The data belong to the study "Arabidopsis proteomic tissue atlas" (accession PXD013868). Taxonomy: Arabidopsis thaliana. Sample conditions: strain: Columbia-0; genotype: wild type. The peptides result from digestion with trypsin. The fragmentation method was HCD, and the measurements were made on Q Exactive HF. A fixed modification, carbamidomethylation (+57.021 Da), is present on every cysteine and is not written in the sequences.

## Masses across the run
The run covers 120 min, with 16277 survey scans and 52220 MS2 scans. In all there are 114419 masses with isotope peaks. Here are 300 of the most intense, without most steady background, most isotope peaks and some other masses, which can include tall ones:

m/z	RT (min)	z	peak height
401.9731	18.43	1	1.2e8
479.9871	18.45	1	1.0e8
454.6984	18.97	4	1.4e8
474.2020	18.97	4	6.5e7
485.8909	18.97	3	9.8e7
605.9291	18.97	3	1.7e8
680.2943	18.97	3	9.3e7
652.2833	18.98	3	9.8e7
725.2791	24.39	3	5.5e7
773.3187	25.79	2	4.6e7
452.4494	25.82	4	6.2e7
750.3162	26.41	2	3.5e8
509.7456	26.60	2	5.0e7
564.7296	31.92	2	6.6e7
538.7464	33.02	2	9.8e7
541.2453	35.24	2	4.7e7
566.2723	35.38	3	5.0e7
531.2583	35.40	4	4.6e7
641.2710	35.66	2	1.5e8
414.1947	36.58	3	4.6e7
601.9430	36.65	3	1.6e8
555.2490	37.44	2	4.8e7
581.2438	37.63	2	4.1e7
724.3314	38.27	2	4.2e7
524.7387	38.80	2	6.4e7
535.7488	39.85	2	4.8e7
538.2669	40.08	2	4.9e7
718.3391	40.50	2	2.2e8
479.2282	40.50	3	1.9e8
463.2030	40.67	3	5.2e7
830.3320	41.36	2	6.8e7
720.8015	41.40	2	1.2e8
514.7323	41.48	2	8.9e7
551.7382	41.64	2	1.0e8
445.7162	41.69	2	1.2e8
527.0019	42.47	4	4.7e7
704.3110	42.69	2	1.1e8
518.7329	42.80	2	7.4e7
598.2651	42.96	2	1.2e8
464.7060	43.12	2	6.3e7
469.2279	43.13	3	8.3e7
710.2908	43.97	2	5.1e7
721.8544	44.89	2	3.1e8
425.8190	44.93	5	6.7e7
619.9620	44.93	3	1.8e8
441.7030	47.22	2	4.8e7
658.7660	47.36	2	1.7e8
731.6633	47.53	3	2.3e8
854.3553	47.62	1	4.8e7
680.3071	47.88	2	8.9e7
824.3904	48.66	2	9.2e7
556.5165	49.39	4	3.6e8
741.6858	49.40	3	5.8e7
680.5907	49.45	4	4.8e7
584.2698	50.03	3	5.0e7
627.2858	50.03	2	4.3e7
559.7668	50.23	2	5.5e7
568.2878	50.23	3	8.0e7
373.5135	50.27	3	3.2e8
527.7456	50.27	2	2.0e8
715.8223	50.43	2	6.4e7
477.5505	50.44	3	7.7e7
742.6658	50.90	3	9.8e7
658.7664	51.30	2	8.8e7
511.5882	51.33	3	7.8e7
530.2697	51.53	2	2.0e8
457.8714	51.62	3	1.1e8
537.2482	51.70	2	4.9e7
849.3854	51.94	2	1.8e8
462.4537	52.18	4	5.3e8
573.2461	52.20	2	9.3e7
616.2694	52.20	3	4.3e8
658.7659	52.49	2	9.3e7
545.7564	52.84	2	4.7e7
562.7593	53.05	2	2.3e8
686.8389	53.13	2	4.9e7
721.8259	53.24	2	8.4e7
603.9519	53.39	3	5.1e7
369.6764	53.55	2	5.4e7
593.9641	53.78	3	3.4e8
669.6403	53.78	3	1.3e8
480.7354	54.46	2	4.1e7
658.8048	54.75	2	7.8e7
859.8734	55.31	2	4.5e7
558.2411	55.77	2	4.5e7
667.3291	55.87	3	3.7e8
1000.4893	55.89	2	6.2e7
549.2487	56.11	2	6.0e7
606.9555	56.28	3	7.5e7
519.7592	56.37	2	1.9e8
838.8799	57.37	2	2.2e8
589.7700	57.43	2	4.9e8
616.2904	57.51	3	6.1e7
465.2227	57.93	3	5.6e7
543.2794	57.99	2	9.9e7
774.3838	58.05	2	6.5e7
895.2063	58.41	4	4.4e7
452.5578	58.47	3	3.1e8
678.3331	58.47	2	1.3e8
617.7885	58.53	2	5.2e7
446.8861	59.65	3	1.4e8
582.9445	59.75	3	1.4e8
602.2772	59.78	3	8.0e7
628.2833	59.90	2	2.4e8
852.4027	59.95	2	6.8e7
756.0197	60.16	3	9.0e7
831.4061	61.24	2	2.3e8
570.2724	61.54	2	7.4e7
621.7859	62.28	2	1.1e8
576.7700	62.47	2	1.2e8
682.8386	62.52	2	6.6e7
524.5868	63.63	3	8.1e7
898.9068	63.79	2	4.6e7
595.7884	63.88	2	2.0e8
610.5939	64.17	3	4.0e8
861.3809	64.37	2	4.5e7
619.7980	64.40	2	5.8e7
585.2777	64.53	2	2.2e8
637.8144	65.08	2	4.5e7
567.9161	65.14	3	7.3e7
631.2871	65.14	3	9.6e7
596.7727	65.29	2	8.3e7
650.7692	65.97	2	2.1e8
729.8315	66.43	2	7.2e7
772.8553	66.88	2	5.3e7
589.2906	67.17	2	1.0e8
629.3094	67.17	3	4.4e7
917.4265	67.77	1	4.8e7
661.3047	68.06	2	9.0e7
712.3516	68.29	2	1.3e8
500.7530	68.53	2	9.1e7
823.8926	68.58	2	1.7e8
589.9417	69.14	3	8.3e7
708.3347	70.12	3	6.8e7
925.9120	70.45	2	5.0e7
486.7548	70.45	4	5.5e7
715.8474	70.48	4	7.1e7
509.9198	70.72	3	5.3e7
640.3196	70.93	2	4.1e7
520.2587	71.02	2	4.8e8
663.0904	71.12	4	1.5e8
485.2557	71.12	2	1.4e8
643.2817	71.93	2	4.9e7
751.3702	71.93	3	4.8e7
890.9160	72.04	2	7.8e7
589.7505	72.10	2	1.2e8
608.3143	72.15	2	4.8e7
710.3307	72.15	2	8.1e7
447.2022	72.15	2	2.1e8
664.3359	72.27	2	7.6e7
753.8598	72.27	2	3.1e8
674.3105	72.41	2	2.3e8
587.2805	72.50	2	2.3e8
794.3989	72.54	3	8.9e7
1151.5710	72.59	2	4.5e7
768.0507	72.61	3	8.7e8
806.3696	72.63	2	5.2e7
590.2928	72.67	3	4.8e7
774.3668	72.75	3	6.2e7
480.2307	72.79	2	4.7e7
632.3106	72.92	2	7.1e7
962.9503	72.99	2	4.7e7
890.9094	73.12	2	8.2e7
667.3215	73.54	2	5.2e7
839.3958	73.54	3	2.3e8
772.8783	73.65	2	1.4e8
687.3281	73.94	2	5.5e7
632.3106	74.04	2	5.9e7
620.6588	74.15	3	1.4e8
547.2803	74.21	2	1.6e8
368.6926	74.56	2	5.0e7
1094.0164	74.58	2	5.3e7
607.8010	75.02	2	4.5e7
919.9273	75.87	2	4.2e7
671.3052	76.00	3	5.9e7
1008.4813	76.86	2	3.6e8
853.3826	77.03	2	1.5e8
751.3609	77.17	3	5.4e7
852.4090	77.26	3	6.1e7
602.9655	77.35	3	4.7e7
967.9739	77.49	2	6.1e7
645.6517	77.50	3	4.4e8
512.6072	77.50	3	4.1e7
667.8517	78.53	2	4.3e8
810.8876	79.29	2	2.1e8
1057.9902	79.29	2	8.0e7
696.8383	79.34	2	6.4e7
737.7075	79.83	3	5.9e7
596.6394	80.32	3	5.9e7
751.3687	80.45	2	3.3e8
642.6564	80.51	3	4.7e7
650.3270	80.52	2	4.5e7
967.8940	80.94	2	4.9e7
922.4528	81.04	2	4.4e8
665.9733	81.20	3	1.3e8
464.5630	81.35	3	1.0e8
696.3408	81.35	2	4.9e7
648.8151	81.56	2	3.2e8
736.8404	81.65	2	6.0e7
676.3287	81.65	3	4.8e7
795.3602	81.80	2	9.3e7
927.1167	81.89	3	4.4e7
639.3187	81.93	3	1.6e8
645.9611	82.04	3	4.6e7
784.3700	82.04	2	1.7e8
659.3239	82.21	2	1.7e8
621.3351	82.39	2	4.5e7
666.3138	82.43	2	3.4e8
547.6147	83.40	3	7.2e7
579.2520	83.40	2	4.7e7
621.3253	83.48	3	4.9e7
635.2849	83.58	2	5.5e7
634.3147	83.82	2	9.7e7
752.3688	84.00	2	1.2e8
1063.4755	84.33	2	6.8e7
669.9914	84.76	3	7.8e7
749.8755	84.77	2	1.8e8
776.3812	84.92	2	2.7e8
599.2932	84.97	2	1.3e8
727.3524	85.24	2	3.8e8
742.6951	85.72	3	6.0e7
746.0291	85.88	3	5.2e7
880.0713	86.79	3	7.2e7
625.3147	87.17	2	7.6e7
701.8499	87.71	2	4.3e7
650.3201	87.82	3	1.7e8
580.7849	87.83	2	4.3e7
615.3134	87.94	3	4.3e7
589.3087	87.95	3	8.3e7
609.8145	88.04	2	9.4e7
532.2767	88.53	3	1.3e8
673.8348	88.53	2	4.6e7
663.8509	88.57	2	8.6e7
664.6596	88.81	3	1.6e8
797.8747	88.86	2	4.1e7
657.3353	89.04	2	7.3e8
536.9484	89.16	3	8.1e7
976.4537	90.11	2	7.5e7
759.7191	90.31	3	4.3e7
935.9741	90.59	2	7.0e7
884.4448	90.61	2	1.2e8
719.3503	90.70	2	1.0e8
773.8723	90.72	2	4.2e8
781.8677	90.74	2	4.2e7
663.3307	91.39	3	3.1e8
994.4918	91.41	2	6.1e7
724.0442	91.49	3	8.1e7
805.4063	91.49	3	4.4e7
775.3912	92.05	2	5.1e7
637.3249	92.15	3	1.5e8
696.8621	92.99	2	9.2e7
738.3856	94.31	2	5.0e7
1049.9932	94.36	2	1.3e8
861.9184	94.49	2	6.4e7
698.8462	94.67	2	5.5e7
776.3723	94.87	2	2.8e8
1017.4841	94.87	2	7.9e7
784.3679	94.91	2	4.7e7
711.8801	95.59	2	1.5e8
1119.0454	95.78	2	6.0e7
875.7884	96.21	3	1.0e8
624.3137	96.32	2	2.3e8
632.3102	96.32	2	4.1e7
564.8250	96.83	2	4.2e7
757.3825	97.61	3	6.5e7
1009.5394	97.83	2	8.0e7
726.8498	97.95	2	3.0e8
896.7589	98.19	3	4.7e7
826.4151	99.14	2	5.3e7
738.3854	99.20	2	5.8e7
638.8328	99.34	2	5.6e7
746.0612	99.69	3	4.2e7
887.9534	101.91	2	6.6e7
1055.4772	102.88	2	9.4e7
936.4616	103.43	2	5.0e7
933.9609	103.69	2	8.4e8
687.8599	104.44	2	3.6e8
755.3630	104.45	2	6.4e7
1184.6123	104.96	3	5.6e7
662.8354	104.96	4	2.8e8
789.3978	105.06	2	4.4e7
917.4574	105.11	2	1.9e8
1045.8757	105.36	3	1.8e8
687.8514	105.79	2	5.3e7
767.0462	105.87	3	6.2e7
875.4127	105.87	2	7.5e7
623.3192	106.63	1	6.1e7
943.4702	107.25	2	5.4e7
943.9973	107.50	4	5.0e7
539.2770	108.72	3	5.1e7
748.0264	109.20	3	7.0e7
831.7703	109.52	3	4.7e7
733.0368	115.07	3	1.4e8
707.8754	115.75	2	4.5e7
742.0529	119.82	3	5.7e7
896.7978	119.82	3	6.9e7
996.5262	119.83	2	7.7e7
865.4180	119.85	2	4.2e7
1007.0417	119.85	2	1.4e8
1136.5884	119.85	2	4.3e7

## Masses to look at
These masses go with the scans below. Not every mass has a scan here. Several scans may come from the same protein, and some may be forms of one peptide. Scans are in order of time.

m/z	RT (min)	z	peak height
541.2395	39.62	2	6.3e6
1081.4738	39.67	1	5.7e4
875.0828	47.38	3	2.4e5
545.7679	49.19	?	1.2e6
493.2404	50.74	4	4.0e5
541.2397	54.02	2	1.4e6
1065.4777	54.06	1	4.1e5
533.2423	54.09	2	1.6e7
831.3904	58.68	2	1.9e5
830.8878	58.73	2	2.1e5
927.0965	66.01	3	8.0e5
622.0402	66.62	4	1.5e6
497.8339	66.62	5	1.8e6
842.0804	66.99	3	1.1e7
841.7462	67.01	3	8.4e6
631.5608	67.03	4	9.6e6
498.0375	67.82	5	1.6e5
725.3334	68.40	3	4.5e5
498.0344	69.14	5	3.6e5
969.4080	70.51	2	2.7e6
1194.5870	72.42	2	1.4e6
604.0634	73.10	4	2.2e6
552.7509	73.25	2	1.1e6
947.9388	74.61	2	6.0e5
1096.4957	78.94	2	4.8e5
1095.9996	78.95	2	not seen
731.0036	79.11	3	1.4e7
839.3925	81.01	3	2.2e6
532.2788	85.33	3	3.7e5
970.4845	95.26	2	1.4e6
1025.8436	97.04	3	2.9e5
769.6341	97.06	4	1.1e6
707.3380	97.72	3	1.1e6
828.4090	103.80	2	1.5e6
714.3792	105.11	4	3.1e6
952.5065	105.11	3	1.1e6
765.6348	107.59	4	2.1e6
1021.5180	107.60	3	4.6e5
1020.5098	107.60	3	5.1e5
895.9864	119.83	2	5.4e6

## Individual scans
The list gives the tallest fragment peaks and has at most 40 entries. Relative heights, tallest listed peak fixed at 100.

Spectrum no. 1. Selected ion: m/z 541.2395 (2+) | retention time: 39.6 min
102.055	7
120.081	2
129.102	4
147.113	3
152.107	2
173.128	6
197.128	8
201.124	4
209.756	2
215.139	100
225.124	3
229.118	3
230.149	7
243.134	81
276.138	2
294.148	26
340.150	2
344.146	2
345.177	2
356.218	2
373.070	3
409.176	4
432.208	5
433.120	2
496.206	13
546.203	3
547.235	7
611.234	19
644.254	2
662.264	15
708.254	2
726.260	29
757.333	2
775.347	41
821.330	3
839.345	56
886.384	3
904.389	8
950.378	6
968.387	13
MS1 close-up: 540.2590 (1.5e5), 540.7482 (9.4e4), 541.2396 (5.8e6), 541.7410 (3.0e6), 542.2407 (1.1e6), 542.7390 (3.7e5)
Peptide: LELDDSDM[Oxidation]K (firm)
Source protein: Probable galacturonosyltransferase 7 (GAUT7, Q9ZVI7)
Marked peaks:
147.113  y1
294.148  y2
409.176  y3
496.206  y4
611.234  y5
726.260  y6
839.345  y7
968.387  y8
243.134  b2
356.218  b3
129.102  y1-18
230.149  y2-64
276.138  y2-18
345.177  y3-64
432.208  y4-64
547.235  y5-64
662.264  y6-64
708.254  y6-18
775.347  y7-64
821.330  y7-18
904.389  y8-64
950.378  y8-18
225.124  b2-18
215.139  a2
201.124  int LD-28
229.118  int LD
344.146  int LDD
433.120  int DDSD
102.055  E immonium

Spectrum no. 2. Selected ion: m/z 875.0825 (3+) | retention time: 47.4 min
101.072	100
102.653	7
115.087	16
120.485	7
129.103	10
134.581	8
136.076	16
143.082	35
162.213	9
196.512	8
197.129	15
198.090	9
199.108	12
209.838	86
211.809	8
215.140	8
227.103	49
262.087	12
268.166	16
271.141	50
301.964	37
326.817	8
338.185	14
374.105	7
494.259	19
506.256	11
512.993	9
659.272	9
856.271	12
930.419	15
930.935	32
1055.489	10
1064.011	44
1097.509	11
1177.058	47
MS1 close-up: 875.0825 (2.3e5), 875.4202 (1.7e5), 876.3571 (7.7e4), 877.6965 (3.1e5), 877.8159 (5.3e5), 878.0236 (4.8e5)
Peptide: AAQPEPVAPVEN[Deamidated]AGEKEGEEETAAAK (tentative)
Source protein: Eukaryotic translation initiation factor 5B (AT9943_LOCUS5686, A0A7G2E3E1), if the peptide is right
Marked peaks:
1064.011  y21^2+
1177.058  y23^2+
143.082  b2
271.141  b3
129.103  y1-18
1055.489  y21-17^2+
115.087  a2
268.166  int PVA
494.259  int PEPVA
101.072  Q immonium

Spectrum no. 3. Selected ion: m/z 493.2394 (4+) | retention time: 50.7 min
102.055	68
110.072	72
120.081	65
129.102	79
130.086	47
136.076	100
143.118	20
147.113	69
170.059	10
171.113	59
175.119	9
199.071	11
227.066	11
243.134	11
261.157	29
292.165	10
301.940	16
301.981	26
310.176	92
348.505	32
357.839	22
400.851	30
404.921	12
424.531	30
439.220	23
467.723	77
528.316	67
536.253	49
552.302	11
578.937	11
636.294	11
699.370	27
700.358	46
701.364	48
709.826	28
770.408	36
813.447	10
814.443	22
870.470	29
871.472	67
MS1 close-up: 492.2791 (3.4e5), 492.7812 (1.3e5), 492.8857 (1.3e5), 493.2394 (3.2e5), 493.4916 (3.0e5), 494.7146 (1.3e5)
Peptide: RRFETEDHEAFIEYK (firm)
Source protein: Acetyltransferase At1g77540 (At1g77540, Q9CAQ2)
Marked peaks:
147.113  y1
310.176  y2
439.220  y3
552.302  y4
699.370  y5
770.408  y6
467.723  b7^2+
536.253  b8^2+
357.839  b8^3+
400.851  b9^3+
636.294  b10^2+
424.531  b10^3+
709.826  b11^2+
129.102  y1-18
130.086  y1-17
292.165  y2-18
243.134  int IE
102.055  E immonium
110.072  H immonium
120.081  F immonium
136.076  Y immonium

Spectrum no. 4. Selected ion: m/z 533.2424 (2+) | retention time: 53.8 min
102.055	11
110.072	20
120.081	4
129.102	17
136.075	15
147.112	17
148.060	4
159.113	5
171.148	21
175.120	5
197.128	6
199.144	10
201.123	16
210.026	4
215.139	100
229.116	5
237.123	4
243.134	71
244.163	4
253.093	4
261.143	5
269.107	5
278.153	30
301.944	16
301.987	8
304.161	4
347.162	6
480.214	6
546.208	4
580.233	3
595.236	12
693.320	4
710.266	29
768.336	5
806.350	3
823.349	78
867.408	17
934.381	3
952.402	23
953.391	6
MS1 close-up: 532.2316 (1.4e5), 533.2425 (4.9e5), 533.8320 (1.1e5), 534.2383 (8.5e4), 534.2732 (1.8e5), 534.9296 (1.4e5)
Against scan 1, this peptide measures about 15.99 Da lighter. The peaks in common include scan 1's b2 and y1. Shifted by that mass: scan 1's y2 to 278.153, y4 to 480.214, y5 to 595.236, y6 to 710.266, y7 to 823.349.
Peptide: LELDDSDMK (firm)
Source protein: Probable galacturonosyltransferase 7 (GAUT7, Q9ZVI7)
Marked peaks:
147.112  y1
278.153  y2
480.214  y4
595.236  y5
710.266  y6
823.349  y7
952.402  y8
243.134  b2
129.102  y1-18
934.381  y8-18
215.139  a2
201.123  int LD-28
229.116  int LD
102.055  E immonium

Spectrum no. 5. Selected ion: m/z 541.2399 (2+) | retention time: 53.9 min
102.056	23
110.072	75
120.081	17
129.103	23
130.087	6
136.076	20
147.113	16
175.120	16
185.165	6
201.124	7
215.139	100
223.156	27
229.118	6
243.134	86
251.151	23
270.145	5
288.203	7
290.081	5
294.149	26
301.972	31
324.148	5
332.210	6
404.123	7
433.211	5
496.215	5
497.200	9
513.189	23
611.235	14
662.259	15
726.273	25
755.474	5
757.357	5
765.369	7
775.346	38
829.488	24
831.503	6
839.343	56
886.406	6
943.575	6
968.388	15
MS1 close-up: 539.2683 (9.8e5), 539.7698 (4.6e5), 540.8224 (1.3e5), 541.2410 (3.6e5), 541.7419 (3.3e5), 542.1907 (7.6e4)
Same precursor as scan 1, but 14 min later. Recurring here: scan 1's b2, y1, y2, y5, y7 and y8.
Peptide: LELDDSDM[Oxidation]K (firm)
Source protein: Probable galacturonosyltransferase 7 (GAUT7, Q9ZVI7)
Marked peaks:
147.113  y1
294.149  y2
611.235  y5
839.343  y7
968.388  y8
243.134  b2
129.103  y1-18
130.087  y1-17
662.259  y6-64
775.346  y7-64
215.139  a2
201.124  int LD-28
229.118  int LD
102.056  E immonium

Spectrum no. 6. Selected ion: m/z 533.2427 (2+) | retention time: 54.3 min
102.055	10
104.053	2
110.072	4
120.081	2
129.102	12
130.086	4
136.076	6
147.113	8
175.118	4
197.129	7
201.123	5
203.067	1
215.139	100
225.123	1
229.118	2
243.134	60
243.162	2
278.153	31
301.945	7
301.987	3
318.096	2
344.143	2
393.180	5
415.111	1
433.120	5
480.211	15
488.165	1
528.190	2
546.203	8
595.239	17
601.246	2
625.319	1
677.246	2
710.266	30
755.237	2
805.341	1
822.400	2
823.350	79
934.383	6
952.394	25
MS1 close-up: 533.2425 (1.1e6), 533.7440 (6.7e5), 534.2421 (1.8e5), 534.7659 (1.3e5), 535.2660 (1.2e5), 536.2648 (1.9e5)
Same precursor as scan 4. Recurring here: scan 4's b2, y1, y2, y4, y5, y6, y7 and y8.
Peptide: LELDDSDMK (firm)
Source protein: Probable galacturonosyltransferase 7 (GAUT7, Q9ZVI7)
Marked peaks:
147.113  y1
278.153  y2
393.180  y3
480.211  y4
595.239  y5
710.266  y6
823.350  y7
952.394  y8
243.134  b2
129.102  y1-18
130.086  y1-17
805.341  y7-18
934.383  y8-18
225.123  b2-18
215.139  a2
201.123  int LD-28
203.067  int DS
229.118  int LD
318.096  int DDS
344.143  int LDD
433.120  int DDSD
102.055  E immonium
104.053  M immonium

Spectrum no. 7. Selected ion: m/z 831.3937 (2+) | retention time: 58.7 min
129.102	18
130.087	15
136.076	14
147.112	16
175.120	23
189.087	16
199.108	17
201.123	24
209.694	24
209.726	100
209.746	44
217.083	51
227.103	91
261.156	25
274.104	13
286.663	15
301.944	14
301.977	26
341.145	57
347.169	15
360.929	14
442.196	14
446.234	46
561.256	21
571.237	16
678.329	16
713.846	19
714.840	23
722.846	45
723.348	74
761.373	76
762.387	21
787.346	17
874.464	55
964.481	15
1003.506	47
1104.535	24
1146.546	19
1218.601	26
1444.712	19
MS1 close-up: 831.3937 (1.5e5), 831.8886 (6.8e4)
Peptide: SEPENTEITVDVGDR selected as M+1 (firm)
Source protein: Guanylate kinase 1 (GK-1, P93757)
Marked peaks:
175.120  y1
347.169  y3
446.234  y4
561.256  y5
761.373  y7
874.464  y8
1003.506  y9
1104.535  y10
1218.601  y11
1444.712  y13
722.846  y13^2+
217.083  b2
713.846  y13-18^2+
189.087  a2
341.145  int PEN
442.196  int PENT
571.237  int PENTE
723.348  y13^2+ isotope

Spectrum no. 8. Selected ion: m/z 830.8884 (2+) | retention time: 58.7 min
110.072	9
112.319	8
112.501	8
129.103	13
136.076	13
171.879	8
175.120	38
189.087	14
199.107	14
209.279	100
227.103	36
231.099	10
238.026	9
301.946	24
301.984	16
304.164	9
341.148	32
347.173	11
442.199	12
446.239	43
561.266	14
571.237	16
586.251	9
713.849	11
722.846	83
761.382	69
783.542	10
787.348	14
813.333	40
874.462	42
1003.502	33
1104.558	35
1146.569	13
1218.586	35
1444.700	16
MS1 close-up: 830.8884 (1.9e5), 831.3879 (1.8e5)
Peptide: SEPENTEITVDVGDR (firm)
Source protein: Guanylate kinase 1 (GK-1, P93757)
Marked peaks:
175.120  y1
347.173  y3
446.239  y4
561.266  y5
761.382  y7
874.462  y8
1003.502  y9
1104.558  y10
1218.586  y11
1444.700  y13
722.846  y13^2+
713.849  y13-18^2+
189.087  a2
199.107  int EP-28
227.103  int EP
231.099  int TE
341.148  int PEN
571.237  int PENTE

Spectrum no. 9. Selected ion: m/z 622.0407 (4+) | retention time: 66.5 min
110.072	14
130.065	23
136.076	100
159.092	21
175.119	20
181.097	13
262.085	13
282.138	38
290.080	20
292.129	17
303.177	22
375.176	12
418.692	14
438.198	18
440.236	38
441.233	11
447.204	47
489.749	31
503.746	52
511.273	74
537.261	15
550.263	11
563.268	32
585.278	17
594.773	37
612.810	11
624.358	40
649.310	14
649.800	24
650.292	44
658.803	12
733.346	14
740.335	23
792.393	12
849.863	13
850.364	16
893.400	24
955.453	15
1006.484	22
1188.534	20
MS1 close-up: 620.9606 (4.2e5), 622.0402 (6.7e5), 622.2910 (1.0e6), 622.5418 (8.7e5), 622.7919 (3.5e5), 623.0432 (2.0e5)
Peptide: HRGPDWSGLYQN[Deamidated]GDNYLAHQR (firm)
Source protein: Asparagine synthetase [glutamine-hydrolyzing] 1 (ASN1, P49078)
Marked peaks:
175.119  y1
303.177  y2
440.236  y3
511.273  y4
624.358  y5
537.261  y9^2+
1188.534  y10
594.773  y10^2+
658.803  y11^2+
740.335  y12^2+
563.268  b5
282.138  b5^2+
375.176  b6^2+
418.692  b7^2+
893.400  b8
447.204  b8^2+
1006.484  b9
503.746  b9^2+
585.278  b10^2+
649.310  b11^2+
849.863  b15^2+
649.800  y11-18^2+
650.292  y11-17^2+
438.198  b8-18^2+
292.129  int YQ
110.072  H immonium
136.076  Y immonium
159.092  W immonium
850.364  b15^2+ isotope

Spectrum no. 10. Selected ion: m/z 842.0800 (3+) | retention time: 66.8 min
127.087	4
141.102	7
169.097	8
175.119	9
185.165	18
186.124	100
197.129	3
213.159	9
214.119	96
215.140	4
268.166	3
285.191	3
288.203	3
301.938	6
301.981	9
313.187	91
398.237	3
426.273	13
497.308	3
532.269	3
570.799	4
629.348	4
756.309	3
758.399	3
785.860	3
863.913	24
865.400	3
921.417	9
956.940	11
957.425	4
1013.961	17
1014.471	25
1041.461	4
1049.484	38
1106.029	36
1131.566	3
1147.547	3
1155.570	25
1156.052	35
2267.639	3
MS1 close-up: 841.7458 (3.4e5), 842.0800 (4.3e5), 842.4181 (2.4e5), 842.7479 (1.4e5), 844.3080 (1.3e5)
Peptide: NVVIANADGVEEGDRPEEGFHIR selected as M+1 (firm)
Source protein: Glucose-1-phosphate adenylyltransferase large subunit 2, chloroplastic (APL2, P55230)
Marked peaks:
175.119  y1
288.203  y2
629.348  y5
758.399  y6
570.799  y9^2+
785.860  y13^2+
863.913  y15^2+
921.417  y16^2+
956.940  y17^2+
1013.961  y18^2+
1049.484  y19^2+
1106.029  y20^2+
1155.570  y21^2+
214.119  b2
313.187  b3
426.273  b4
497.308  b5
1041.461  b20-17^2+
186.124  a2
285.191  a3
185.165  int VI-28
213.159  int VI
398.237  int VIAN
1014.471  y18^2+ isotope

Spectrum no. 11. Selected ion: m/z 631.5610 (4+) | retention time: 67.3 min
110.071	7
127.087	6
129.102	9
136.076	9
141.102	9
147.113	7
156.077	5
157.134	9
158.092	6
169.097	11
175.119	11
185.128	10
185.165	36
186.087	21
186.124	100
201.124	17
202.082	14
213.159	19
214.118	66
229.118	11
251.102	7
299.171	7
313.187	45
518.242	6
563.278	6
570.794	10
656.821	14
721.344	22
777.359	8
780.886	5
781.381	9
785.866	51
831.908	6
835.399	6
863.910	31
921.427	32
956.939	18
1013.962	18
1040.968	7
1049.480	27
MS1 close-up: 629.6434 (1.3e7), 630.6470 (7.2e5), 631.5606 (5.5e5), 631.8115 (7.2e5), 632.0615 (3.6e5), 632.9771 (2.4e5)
Peptide: NVVIANADGVEEGDRPEEGFHIR (firm)
Source protein: Glucose-1-phosphate adenylyltransferase large subunit 2, chloroplastic (APL2, P55230)
Marked peaks:
175.119  y1
570.794  y9^2+
656.821  y11^2+
721.344  y12^2+
785.866  y13^2+
835.399  y14^2+
863.910  y15^2+
921.427  y16^2+
956.939  y17^2+
1013.962  y18^2+
1049.480  y19^2+
214.118  b2
313.187  b3
158.092  y1-17
777.359  y13-17^2+
186.124  a2
157.134  int IA-28
185.128  int IA
185.165  int VI-28
186.087  int AN
201.124  int VE-28
213.159  int VI
229.118  int VE
299.171  int IAN
110.071  H immonium

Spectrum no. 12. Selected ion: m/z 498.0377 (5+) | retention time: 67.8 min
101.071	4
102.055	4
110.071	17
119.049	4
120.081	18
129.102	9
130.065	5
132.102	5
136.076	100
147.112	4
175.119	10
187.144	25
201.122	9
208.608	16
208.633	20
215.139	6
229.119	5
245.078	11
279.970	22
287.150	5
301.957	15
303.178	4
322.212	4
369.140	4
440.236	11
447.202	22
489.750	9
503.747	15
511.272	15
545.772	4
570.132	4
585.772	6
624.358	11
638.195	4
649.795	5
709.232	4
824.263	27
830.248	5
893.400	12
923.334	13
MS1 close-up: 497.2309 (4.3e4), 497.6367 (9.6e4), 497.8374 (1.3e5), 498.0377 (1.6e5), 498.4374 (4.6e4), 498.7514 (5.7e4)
Peptide: HRGPDWSGLYQNGDNYLAHQR selected as M+2 (fair) or HRGPDWSGLYQN[Deamidated]GDNYLAHQR selected as M+1 (speculative) or HRGPDWSGLYQ[Deamidated]NGDNYLAHQR selected as M+1 (speculative)
Source protein: Asparagine synthetase [glutamine-hydrolyzing] 1 (ASN1, P49078)
Marked peaks (best match):
175.119  y1
303.178  y2
440.236  y3
511.272  y4
624.358  y5
893.400  b8
447.202  b8^2+
503.747  b9^2+
585.772  y10-17^2+
649.795  y11-17^2+
101.071  Q immonium
110.071  H immonium
136.076  Y immonium

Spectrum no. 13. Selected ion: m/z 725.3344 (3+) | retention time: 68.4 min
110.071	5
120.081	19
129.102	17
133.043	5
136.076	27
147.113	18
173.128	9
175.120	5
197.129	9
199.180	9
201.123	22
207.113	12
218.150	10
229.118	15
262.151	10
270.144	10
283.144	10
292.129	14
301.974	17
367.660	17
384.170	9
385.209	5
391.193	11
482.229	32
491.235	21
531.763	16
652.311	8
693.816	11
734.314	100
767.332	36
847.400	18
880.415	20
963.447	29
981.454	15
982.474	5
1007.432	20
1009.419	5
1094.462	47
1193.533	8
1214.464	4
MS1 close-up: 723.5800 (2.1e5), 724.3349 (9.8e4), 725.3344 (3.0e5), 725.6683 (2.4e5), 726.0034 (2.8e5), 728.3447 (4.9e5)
Peptide: HIESNADITVSCLPMDESR (firm)
Source protein: Glucose-1-phosphate adenylyltransferase large subunit 2, chloroplastic (APL2, P55230)
Marked peaks:
175.120  y1
262.151  y2
391.193  y3
734.314  y6
367.660  y6^2+
847.400  y7
1007.432  y8
1094.462  y9
1193.533  y10
652.311  b6
767.332  b7
384.170  b7^2+
880.415  b8
491.235  b9^2+
963.447  b9-18
482.229  b9-18^2+
531.763  b10-18^2+
173.128  int TV-28
201.123  int TV
229.118  int DI
110.071  H immonium
133.043  C(cam) immonium

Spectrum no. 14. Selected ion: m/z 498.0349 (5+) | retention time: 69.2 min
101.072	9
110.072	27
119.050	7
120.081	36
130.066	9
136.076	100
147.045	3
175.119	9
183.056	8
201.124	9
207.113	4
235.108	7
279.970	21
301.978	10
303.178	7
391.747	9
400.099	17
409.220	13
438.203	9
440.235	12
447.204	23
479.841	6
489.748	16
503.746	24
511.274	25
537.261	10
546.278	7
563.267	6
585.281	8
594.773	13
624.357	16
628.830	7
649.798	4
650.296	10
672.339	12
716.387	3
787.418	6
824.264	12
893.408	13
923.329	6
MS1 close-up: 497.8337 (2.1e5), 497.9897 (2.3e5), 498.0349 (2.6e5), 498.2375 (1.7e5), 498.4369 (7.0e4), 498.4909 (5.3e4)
Peptide: HRGPDWSGLYQN[Deamidated]GDNYLAHQR selected as M+1 (good)
Source protein: Asparagine synthetase [glutamine-hydrolyzing] 1 (ASN1, P49078)
Marked peaks:
175.119  y1
303.178  y2
440.235  y3
511.274  y4
624.357  y5
787.418  y6
537.261  y9^2+
594.773  y10^2+
563.267  b5
893.408  b8
447.204  b8^2+
503.746  b9^2+
585.281  b10^2+
649.798  y11-18^2+
650.296  y11-17^2+
438.203  b8-18^2+
101.072  Q immonium
110.072  H immonium
136.076  Y immonium

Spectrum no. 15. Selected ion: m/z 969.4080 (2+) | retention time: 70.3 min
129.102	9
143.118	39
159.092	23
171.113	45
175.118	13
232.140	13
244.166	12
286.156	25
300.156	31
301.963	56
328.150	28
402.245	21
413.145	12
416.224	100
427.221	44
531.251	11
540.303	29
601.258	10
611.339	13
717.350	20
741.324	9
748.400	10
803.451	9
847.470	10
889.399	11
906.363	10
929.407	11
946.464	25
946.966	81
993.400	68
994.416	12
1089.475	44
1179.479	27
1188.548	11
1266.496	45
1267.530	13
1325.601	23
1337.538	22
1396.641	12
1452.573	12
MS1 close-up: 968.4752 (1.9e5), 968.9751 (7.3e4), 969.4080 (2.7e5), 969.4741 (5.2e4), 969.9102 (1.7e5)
Peptide: AVEWDASWSNNM[Oxidation]DPSGR (firm)
Source protein: Asparagine synthetase [glutamine-hydrolyzing] 1 (ASN1, P49078)
Marked peaks:
175.118  y1
232.140  y2
416.224  y4
531.251  y5
906.363  y8
993.400  y9
1179.479  y10
1266.496  y11
1337.538  y12
1452.573  y13
171.113  b2
300.156  b3
601.258  b5
929.407  y9-64
741.324  b7-18
143.118  a2
159.092  W immonium

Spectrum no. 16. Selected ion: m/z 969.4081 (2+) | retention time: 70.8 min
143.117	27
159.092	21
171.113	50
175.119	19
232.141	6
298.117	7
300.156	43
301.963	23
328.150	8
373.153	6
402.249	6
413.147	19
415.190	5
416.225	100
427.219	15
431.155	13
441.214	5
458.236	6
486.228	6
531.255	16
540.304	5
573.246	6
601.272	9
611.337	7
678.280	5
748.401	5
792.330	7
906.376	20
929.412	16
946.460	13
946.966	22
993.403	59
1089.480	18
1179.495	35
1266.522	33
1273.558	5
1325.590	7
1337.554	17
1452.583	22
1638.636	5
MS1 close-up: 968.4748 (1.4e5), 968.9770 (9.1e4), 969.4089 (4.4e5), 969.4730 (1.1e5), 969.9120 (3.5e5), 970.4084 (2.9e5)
The same precursor as scan 15. Recurring here: scan 15's y4, y5, y8, y9, y10, y11, y12 and y13.
Peptide: AVEWDASWSNNM[Oxidation]DPSGR (firm)
Source protein: Asparagine synthetase [glutamine-hydrolyzing] 1 (ASN1, P49078)
Marked peaks:
175.119  y1
232.141  y2
416.225  y4
531.255  y5
678.280  y6
792.330  y7
906.376  y8
993.403  y9
1179.495  y10
1266.522  y11
1337.554  y12
1452.583  y13
171.113  b2
300.156  b3
486.228  b4
929.412  y9-64
1273.558  y12-64
143.117  a2
373.153  int WDA
413.147  int EWD-18
431.155  int EWD
159.092  W immonium

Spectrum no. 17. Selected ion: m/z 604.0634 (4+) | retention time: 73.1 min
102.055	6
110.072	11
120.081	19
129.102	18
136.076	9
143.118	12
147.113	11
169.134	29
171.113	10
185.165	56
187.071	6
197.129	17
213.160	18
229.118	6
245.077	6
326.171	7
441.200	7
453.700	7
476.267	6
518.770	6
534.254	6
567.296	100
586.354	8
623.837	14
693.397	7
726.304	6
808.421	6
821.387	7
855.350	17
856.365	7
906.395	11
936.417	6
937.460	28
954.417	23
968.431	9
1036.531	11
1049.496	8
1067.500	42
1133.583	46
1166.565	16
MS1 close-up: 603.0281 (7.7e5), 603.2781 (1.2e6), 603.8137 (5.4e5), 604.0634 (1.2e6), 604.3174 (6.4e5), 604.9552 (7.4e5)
Peptide: VLTVHGSEDEVIPVEDAKEFAK selected as M+1 (good)
Source protein: Serine aminopeptidase S33 domain-containing protein (At3g47590, A0A654FDN1)
Marked peaks:
147.113  y1
693.397  y6
808.421  y7
937.460  y8
1036.531  y9
518.770  y9^2+
1133.583  y10
567.296  y10^2+
623.837  y11^2+
213.160  b2
1067.500  b10
534.254  b10^2+
1166.565  b11
129.102  y1-18
1049.496  b10-18
185.165  a2
169.134  int PV-28
187.071  int DA
197.129  int PV
229.118  int EV
245.077  int ED
326.171  int PVE
441.200  int PVED
102.055  E immonium
110.072  H immonium
120.081  F immonium

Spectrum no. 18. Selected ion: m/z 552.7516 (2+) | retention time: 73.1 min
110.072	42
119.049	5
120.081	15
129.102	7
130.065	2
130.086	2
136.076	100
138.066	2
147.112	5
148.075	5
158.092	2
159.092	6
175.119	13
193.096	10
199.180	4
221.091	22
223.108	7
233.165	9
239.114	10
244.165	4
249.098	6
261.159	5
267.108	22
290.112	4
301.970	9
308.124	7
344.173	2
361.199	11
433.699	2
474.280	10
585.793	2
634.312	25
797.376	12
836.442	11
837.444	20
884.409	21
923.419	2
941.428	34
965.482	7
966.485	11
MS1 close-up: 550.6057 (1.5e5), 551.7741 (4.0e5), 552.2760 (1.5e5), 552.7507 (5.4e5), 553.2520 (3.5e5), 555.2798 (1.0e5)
Peptide: YGSYCLWR (firm)
Source protein: Probable galacturonosyltransferase 7 (GAUT7, Q9ZVI7)
Marked peaks:
175.119  y1
361.199  y2
474.280  y3
634.312  y4
797.376  y5
884.409  y6
941.428  y7
221.091  b2
308.124  b3
158.092  y1-17
344.173  y2-17
433.699  y6-18^2+
923.419  y7-18
290.112  b3-18
193.096  a2
136.076  Y immonium
159.092  W immonium

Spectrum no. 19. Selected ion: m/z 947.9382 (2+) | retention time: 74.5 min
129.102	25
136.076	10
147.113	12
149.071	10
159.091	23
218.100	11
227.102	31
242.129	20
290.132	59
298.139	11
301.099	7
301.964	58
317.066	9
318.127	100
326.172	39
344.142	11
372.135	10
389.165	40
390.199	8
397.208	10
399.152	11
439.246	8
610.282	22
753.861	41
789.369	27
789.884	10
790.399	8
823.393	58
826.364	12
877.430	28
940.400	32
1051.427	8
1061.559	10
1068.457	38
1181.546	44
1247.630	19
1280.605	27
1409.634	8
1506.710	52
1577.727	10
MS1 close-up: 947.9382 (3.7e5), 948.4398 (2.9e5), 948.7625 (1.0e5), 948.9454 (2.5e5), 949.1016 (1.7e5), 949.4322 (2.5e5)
Peptide: WMAPEVIQNSEGYNEK (firm)
Source protein: non-specific serine/threonine protein kinase (Q9MAI7)
Marked peaks:
147.113  y1
390.199  y3
610.282  y5
826.364  y7
940.400  y8
1068.457  y9
1181.546  y10
1280.605  y11
1409.634  y12
1506.710  y13
753.861  y13^2+
1577.727  y14
789.369  y14^2+
318.127  b2
389.165  b3
129.102  y1-18
1051.427  y9-17
290.132  a2
227.102  int PE
298.139  int APE
326.172  int PEV
397.208  int APEV
136.076  Y immonium
159.091  W immonium

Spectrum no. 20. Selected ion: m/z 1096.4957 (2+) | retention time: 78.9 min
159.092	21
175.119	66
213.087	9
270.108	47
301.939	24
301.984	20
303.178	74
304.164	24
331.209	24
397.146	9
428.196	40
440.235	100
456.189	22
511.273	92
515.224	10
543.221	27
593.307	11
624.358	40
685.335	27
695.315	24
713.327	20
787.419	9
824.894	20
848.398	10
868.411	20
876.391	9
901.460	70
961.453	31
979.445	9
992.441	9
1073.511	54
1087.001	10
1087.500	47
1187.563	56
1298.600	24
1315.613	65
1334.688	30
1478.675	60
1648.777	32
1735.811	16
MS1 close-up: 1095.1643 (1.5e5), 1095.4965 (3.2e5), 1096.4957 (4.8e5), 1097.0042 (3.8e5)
Peptide: GPDWSGLYQNGDNYLAHQR selected as M+1 (firm)
Source protein: Asparagine synthetase [glutamine-hydrolyzing] 1 (ASN1, P49078)
Marked peaks:
175.119  y1
303.178  y2
440.235  y3
511.273  y4
624.358  y5
787.419  y6
901.460  y7
1073.511  y9
1187.563  y10
1315.613  y11
1478.675  y12
1648.777  y14
824.894  y14^2+
1735.811  y15
868.411  y15^2+
961.453  y16^2+
270.108  b3
456.189  b4
543.221  b5
713.327  b7
876.391  b8
695.315  b7-18
428.196  a4
515.224  a5
848.398  a8
1087.001  parent-18^2+
213.087  int PD
159.092  W immonium
1087.500  parent-18^2+ isotope

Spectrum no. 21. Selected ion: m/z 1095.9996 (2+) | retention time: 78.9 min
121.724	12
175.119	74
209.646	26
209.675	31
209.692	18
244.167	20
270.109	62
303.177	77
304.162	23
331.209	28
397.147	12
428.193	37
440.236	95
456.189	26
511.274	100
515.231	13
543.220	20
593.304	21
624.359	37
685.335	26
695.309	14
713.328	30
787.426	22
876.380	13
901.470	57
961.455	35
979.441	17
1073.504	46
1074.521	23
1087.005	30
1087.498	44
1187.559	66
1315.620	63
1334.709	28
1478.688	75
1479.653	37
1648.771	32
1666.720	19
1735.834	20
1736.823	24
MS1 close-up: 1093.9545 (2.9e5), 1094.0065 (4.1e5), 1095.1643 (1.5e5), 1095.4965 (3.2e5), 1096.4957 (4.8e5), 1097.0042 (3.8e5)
Against scan 9, the neutral mass is about 294.15 Da lighter. Recurring here: that scan's y1, y2, y3, y4 and y5.
Peptide: GPDWSGLYQNGDNYLAHQR (firm)
Source protein: Asparagine synthetase [glutamine-hydrolyzing] 1 (ASN1, P49078)
Marked peaks:
175.119  y1
303.177  y2
440.236  y3
511.274  y4
624.359  y5
787.426  y6
901.470  y7
1073.504  y9
1187.559  y10
1315.620  y11
1478.688  y12
1648.771  y14
1735.834  y15
961.455  y16^2+
270.109  b3
456.189  b4
543.220  b5
713.328  b7
876.380  b8
695.309  b7-18
428.193  a4
685.335  a7
1087.005  parent-18^2+
1087.498  parent-17^2+
1736.823  y15 isotope

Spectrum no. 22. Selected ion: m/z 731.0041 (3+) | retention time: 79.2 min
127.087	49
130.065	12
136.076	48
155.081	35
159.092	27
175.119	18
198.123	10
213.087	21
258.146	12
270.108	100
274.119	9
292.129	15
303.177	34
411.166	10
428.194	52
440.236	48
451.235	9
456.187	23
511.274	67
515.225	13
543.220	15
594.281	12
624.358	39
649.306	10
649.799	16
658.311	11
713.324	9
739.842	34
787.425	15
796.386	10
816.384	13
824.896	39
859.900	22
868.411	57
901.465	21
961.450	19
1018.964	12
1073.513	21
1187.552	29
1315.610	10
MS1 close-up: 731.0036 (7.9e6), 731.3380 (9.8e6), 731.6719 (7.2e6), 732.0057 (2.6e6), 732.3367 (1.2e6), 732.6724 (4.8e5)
Same neutral mass as scan 21, in a different charge state and at about the same time. Shared peaks include that scan's y4, y5, y6, y7, y9, y10, y11 and y16^2+.
Peptide: GPDWSGLYQNGDNYLAHQR (firm)
Source protein: Asparagine synthetase [glutamine-hydrolyzing] 1 (ASN1, P49078)
Marked peaks:
175.119  y1
303.177  y2
440.236  y3
511.274  y4
624.358  y5
787.425  y6
901.465  y7
451.235  y7^2+
1073.513  y9
1187.552  y10
594.281  y10^2+
1315.610  y11
658.311  y11^2+
739.842  y12^2+
796.386  y13^2+
824.896  y14^2+
868.411  y15^2+
961.450  y16^2+
1018.964  y17^2+
155.081  b2
270.108  b3
456.187  b4
543.220  b5
713.324  b7
649.306  y11-18^2+
649.799  y11-17^2+
816.384  y14-17^2+
859.900  y15-17^2+
127.087  a2
428.194  a4
515.225  a5
213.087  int PD
258.146  int SGL
274.119  int WS
292.129  int YQ
136.076  Y immonium
159.092  W immonium

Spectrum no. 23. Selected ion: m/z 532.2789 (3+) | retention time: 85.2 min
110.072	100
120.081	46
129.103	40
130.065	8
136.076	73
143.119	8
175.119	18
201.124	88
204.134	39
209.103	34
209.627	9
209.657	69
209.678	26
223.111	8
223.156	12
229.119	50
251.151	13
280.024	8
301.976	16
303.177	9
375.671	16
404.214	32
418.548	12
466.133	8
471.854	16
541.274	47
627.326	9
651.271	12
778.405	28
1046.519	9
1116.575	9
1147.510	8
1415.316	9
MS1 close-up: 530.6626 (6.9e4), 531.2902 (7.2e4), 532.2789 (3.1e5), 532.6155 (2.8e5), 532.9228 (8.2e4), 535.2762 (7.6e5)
Peptide: DLLHAVEYLHAEGK (firm)
Source protein: non-specific serine/threonine protein kinase (Q9MAI7)
Marked peaks:
204.134  y2
404.214  y4
541.274  y5
1116.575  y10
627.326  y11^2+
418.548  y11^3+
229.119  b2
778.405  b7
129.103  y1-18
201.124  a2
209.103  int HA
223.156  int LH-28
251.151  int LH
110.072  H immonium
136.076  Y immonium

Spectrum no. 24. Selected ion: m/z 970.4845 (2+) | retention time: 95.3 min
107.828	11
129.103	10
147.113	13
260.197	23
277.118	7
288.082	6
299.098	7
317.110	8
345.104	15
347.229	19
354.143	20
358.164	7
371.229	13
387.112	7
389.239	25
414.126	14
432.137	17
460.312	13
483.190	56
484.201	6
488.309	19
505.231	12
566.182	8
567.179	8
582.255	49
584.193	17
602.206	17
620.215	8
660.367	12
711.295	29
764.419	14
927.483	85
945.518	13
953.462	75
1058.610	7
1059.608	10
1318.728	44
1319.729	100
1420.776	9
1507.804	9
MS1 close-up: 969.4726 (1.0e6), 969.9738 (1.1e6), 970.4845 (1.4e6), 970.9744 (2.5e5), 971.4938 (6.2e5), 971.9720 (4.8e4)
Peptide: DDGGSSTPYLNEEILSLK selected as M+2 (good)
Source protein: Plant UBX domain-containing protein 1 (PUX1, Q9LK22)
Marked peaks:
147.113  y1
260.197  y2
347.229  y3
460.312  y4
945.518  y8
1058.610  y9
1318.728  y11
288.082  b3
345.104  b4
432.137  b5
620.215  b7
129.103  y1-18
414.126  b5-18
602.206  b7-18
317.110  a4
1059.608  y9 isotope
1319.729  y11 isotope

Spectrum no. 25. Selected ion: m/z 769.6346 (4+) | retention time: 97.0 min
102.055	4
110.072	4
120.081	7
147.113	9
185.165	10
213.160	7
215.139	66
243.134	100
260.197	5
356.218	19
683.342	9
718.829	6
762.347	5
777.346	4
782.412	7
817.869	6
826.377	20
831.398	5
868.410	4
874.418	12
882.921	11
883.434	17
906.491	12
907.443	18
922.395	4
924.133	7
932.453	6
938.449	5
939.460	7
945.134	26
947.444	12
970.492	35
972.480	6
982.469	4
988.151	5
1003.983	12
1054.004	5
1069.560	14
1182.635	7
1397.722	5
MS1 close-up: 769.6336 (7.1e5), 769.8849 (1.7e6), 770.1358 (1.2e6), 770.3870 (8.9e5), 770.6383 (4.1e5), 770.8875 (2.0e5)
Peptide: LEIVEGANHGYTEHQSQLVSTVM[Oxidation]EFIK (firm)
Source protein: Serine aminopeptidase S33 domain-containing protein (At3g47590, A0A654FDN1)
Marked peaks:
147.113  y1
260.197  y2
683.342  y5
782.412  y6
970.492  y8
1069.560  y9
1182.635  y10
1397.722  y12
831.398  y22^3+
874.418  y23^3+
907.443  y24^3+
945.134  y25^3+
988.151  y26^3+
243.134  b2
356.218  b3
947.444  b17^2+
1003.983  b18^2+
906.491  y8-64
215.139  a2
185.165  int IV-28
213.160  int IV
102.055  E immonium
110.072  H immonium
120.081  F immonium

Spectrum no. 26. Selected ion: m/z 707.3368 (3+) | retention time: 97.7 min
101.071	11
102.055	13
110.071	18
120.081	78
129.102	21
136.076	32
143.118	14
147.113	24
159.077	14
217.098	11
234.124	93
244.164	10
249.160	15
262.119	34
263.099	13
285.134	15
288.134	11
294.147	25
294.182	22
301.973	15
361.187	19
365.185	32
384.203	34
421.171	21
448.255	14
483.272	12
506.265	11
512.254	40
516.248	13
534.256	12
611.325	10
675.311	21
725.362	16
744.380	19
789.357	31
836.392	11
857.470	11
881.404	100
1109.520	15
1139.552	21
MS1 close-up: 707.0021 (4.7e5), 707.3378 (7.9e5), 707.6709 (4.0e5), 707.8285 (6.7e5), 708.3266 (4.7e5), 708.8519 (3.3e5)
Peptide: NFVFHVLTDEQNYFAM[Oxidation]K selected as M+1 (firm)
Source protein: Probable galacturonosyltransferase 7 (GAUT7, Q9ZVI7)
Marked peaks:
147.113  y1
294.147  y2
365.185  y3
512.254  y4
675.311  y5
789.357  y6
262.119  b2
361.187  b3
744.380  b6
857.470  b7
129.102  y1-18
448.255  y4-64
725.362  y6-64
234.124  a2
285.134  int FH
384.203  int VFH
483.272  int VFHV
101.071  Q immonium
102.055  E immonium
110.071  H immonium
120.081  F immonium
136.076  Y immonium

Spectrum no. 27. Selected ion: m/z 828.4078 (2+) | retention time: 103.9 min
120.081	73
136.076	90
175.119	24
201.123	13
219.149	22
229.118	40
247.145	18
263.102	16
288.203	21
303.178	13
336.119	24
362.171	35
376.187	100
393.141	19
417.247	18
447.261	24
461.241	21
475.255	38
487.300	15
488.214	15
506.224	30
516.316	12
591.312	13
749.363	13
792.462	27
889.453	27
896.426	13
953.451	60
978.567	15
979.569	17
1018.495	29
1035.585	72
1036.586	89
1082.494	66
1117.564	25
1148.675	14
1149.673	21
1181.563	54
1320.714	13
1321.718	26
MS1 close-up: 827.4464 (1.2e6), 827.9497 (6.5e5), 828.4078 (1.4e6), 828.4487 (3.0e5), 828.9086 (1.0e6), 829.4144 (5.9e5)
Peptide: IDFVVEGFM[Oxidation]DALQR (firm)
Source protein: Plant UBX domain-containing protein 10 (PUX10, Q9M0N1)
Marked peaks:
175.119  y1
303.178  y2
487.300  y4
749.363  y6
896.426  y7
953.451  y8
1082.494  y9
1181.563  y10
229.118  b2
376.187  b3
475.255  b4
1018.495  y9-64
1117.564  y10-64
889.453  b8-18
201.123  a2
447.261  a4
219.149  int FV-28
247.145  int FV
263.102  int DF
362.171  int DFV
461.241  int DFVV
120.081  F immonium
Likely interfering peptide: LGYGDIGSVYLVELR (2+, m/z 827.45): y2 288.203, y3 417.247, b5 506.224, y4 516.316, y6 792.462, y8 978.567, y9 1035.585, y10 1148.675, y12 1320.714

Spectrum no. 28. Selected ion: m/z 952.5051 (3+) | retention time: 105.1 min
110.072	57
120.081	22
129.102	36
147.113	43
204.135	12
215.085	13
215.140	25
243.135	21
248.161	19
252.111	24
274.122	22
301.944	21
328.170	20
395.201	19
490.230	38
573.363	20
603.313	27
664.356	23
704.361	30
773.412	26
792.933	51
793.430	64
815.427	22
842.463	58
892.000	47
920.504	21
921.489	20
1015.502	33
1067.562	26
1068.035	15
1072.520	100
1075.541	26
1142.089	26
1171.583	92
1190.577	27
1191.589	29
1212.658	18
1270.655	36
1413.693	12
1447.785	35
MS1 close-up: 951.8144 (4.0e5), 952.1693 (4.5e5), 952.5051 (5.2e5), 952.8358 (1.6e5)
Peptide: ITAQGLEHAIAGTALHVVGPDDDIEAIK selected as M+1 (good)
Source protein: Eukaryotic translation initiation factor 5B (AT9943_LOCUS5686, A0A7G2E3E1)
Marked peaks:
147.113  y1
573.363  y5
1015.502  y9
1072.520  y10
1171.583  y11
1270.655  y12
704.361  y13^2+
215.140  b2
921.489  b9
1447.785  b15
792.933  b16^2+
842.463  b17^2+
892.000  b18^2+
920.504  b19^2+
129.102  y1-18
1075.541  b22-17^2+
243.135  int LE
110.072  H immonium
793.430  b16^2+ isotope

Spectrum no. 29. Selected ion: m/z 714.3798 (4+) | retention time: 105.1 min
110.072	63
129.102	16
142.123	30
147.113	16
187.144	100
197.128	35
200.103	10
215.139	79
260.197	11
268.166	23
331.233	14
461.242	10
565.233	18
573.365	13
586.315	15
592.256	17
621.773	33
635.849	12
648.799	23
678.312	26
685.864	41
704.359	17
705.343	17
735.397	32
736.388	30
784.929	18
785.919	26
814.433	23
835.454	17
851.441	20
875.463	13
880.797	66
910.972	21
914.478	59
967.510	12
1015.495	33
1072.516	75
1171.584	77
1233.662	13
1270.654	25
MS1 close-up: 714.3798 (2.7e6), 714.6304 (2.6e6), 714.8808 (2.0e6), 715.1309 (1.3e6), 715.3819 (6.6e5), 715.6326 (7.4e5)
Peptide: ITAQGLEHAIAGTALHVVGPDDDIEAIK (firm)
Source protein: Eukaryotic translation initiation factor 5B (AT9943_LOCUS5686, A0A7G2E3E1)
Marked peaks:
147.113  y1
260.197  y2
331.233  y3
573.365  y5
1015.495  y9
1072.516  y10
1171.584  y11
1270.654  y12
704.359  y13^2+
910.972  y18^2+
967.510  y19^2+
814.433  y24^3+
880.797  y26^3+
914.478  y27^3+
215.139  b2
461.242  b9^2+
129.102  y1-18
197.128  b2-18
268.166  b3-18
187.144  a2
200.103  int AQ
110.072  H immonium

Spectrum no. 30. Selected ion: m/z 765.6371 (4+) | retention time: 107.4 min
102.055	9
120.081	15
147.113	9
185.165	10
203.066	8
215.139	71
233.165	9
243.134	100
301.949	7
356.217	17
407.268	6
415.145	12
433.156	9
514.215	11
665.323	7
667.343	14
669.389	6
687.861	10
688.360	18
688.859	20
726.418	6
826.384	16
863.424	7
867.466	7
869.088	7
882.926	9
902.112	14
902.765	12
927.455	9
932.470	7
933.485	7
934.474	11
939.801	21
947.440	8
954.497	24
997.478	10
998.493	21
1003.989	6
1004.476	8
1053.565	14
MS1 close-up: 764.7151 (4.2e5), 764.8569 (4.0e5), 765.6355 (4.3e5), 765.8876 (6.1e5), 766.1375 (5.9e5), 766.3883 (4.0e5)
Compared with scan 25, this peptide measures about 15.99 Da lighter. Recurring here: scan 25's b2, b3, b17^2+, b18^2+ and y1. Moved by the same mass, divided by the ion's charge: that scan's y5 to 667.343, y8 to 954.497, y9 to 1053.565, y23^3+ to 869.088, y24^3+ to 902.112.
Peptide: LEIVEGANHGYTEHQSQLVSTVMEFIK (good)
Source protein: Serine aminopeptidase S33 domain-containing protein (At3g47590, A0A654FDN1)
Marked peaks:
147.113  y1
407.268  y3
667.343  y5
867.466  y7
954.497  y8
1053.565  y9
869.088  y23^3+
902.112  y24^3+
939.801  y25^3+
243.134  b2
356.217  b3
947.440  b17^2+
1003.989  b18^2+
215.139  a2
102.055  E immonium
120.081  F immonium

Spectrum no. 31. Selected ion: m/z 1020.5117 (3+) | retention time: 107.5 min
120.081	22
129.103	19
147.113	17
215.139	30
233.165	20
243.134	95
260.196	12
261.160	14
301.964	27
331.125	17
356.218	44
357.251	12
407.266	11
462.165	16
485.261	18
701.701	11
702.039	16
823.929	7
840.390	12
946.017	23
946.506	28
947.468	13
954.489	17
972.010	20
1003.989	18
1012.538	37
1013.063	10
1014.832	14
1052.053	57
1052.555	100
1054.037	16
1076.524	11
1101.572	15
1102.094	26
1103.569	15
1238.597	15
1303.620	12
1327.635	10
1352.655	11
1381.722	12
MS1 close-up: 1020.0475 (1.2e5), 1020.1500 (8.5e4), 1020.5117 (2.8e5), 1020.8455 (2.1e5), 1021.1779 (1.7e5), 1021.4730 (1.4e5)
Same neutral mass as scan 30, at another charge and at about the same time. The peaks in common include that scan's b2, b3, b18^2+, y1, y3 and y8.
Peptide: LEIVEGANHGYTEHQSQLVSTVMEFIK (good)
Source protein: Serine aminopeptidase S33 domain-containing protein (At3g47590, A0A654FDN1)
Marked peaks:
147.113  y1
260.196  y2
407.266  y3
954.489  y8
823.929  y14^2+
1238.597  y22^2+
1352.655  y24^2+
243.134  b2
356.218  b3
1003.989  b18^2+
129.103  y1-18
215.139  a2
1014.832  parent-17^3+
120.081  F immonium

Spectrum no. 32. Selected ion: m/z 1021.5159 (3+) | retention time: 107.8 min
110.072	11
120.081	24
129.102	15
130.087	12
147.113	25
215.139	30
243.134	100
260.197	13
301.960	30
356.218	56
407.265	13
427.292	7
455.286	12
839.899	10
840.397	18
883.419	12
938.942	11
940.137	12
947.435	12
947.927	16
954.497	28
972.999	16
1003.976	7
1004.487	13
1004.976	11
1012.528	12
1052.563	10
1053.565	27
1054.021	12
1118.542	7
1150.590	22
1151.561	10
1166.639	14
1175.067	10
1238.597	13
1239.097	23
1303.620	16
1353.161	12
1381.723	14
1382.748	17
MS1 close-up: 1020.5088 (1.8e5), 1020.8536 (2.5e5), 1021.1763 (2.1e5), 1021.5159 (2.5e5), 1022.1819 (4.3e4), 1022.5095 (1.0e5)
Peptide: LEIVEGAN[Deamidated]HGYTEHQSQLVSTVMEFIK selected as M+2 (tentative) or LEIVEGANHGYTEHQSQLVSTVMEFIK selected as M+3 (tentative) or LEIVEGANHGYTEHQ[Deamidated]SQLVSTVMEFIK selected as M+2 (speculative)
Source protein: Serine aminopeptidase S33 domain-containing protein (At3g47590, A0A654FDN1)
Marked peaks (best match):
147.113  y1
260.197  y2
407.265  y3
954.497  y8
1053.565  y9
1166.639  y10
1381.723  y12
1175.067  y20^2+
1239.097  y22^2+
1303.620  y23^2+
1353.161  y24^2+
243.134  b2
356.218  b3
455.286  b4
840.397  b15^2+
947.927  b17^2+
1004.487  b18^2+
1054.021  b19^2+
129.102  y1-18
130.087  y1-17
947.435  b9-17
938.942  b17-18^2+
215.139  a2
427.292  a4
110.072  H immonium
120.081  F immonium

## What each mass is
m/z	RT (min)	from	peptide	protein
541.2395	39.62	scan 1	LELDDSDM[Oxidation]K	GAUT7
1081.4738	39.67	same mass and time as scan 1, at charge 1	LELDDSDM[Oxidation]K	GAUT7
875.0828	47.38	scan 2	AAQPEPVAPVEN[Deamidated]AGEKEGEEETAAAK (only a guess)	Eukaryotic translation initiation factor 5B (A0A7G2E3E1), if the peptide is right
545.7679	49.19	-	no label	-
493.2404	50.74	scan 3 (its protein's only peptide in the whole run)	RRFETEDHEAFIEYK	At1g77540 (rests on one peptide)
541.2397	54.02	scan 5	LELDDSDM[Oxidation]K	GAUT7
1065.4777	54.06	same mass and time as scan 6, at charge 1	LELDDSDMK	GAUT7
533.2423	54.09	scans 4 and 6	LELDDSDMK	GAUT7
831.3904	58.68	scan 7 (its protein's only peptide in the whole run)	SEPENTEITVDVGDR selected as M+1	GK-1 (rests on one peptide)
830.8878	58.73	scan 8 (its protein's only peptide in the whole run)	SEPENTEITVDVGDR	GK-1 (rests on one peptide)
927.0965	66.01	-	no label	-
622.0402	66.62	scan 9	HRGPDWSGLYQN[Deamidated]GDNYLAHQR	ASN1
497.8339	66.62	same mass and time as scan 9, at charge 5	HRGPDWSGLYQN[Deamidated]GDNYLAHQR	ASN1
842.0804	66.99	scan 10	NVVIANADGVEEGDRPEEGFHIR selected as M+1	APL2
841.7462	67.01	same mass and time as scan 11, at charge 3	NVVIANADGVEEGDRPEEGFHIR	APL2
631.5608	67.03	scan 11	NVVIANADGVEEGDRPEEGFHIR	APL2
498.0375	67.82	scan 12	HRGPDWSGLYQNGDNYLAHQR selected as M+2 (uncertain)	ASN1
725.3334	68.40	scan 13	HIESNADITVSCLPMDESR	APL2
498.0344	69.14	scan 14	HRGPDWSGLYQN[Deamidated]GDNYLAHQR selected as M+1	ASN1
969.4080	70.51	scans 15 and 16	AVEWDASWSNNM[Oxidation]DPSGR	ASN1
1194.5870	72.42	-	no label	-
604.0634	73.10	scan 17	VLTVHGSEDEVIPVEDAKEFAK selected as M+1	Serine aminopeptidase S33 domain-containing protein (A0A654FDN1)
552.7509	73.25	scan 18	YGSYCLWR	GAUT7
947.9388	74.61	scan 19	WMAPEVIQNSEGYNEK	non-specific serine/threonine protein kinase (Q9MAI7)
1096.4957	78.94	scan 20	GPDWSGLYQNGDNYLAHQR selected as M+1	ASN1
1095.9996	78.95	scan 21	GPDWSGLYQNGDNYLAHQR	ASN1
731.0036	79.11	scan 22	GPDWSGLYQNGDNYLAHQR	ASN1
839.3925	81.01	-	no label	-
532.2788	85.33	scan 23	DLLHAVEYLHAEGK	non-specific serine/threonine protein kinase (Q9MAI7)
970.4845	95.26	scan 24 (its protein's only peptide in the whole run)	DDGGSSTPYLNEEILSLK selected as M+2	PUX1 (rests on one peptide)
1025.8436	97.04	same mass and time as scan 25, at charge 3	LEIVEGANHGYTEHQSQLVSTVM[Oxidation]EFIK	Serine aminopeptidase S33 domain-containing protein (A0A654FDN1)
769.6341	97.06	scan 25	LEIVEGANHGYTEHQSQLVSTVM[Oxidation]EFIK	Serine aminopeptidase S33 domain-containing protein (A0A654FDN1)
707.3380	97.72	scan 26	NFVFHVLTDEQNYFAM[Oxidation]K selected as M+1	GAUT7
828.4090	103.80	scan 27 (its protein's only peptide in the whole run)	IDFVVEGFM[Oxidation]DALQR	PUX10 (rests on one peptide)
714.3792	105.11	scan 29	ITAQGLEHAIAGTALHVVGPDDDIEAIK	Eukaryotic translation initiation factor 5B (A0A7G2E3E1)
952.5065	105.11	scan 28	ITAQGLEHAIAGTALHVVGPDDDIEAIK selected as M+1	Eukaryotic translation initiation factor 5B (A0A7G2E3E1)
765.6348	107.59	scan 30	LEIVEGANHGYTEHQSQLVSTVMEFIK	Serine aminopeptidase S33 domain-containing protein (A0A654FDN1)
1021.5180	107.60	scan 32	LEIVEGAN[Deamidated]HGYTEHQSQLVSTVMEFIK selected as M+2 (uncertain)	Serine aminopeptidase S33 domain-containing protein (A0A654FDN1)
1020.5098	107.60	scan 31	LEIVEGANHGYTEHQSQLVSTVMEFIK	Serine aminopeptidase S33 domain-containing protein (A0A654FDN1)
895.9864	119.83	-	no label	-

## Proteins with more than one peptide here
- Scans 1, 4, 5, 6, 18 and 26: 3 peptides of Probable galacturonosyltransferase 7 (GAUT7, Q9ZVI7). These scans cover residues 161-168, 354-370 and 391-399 of its 619 residues.
- Scans 9, 12, 14, 15, 16, 20, 21 and 22: 3 peptides of Asparagine synthetase [glutamine-hydrolyzing] 1 (ASN1, P49078). These scans cover residues 30-50 and 528-544 of its 584 residues.
- Scans 10, 11 and 13: 2 peptides of Glucose-1-phosphate adenylyltransferase large subunit 2, chloroplastic (APL2, P55230). These scans cover residues 228-246 and 478-500 of its 518 residues.
- Scans 17, 25, 30, 31 and 32: 2 peptides of Serine aminopeptidase S33 domain-containing protein (At3g47590, A0A654FDN1). These scans cover residues 248-269 and 276-302 of its 309 residues.
- Scans 19 and 23: 2 peptides of non-specific serine/threonine protein kinase (Q9MAI7). These scans cover residues 129-142 and 187-202 of its 690 residues.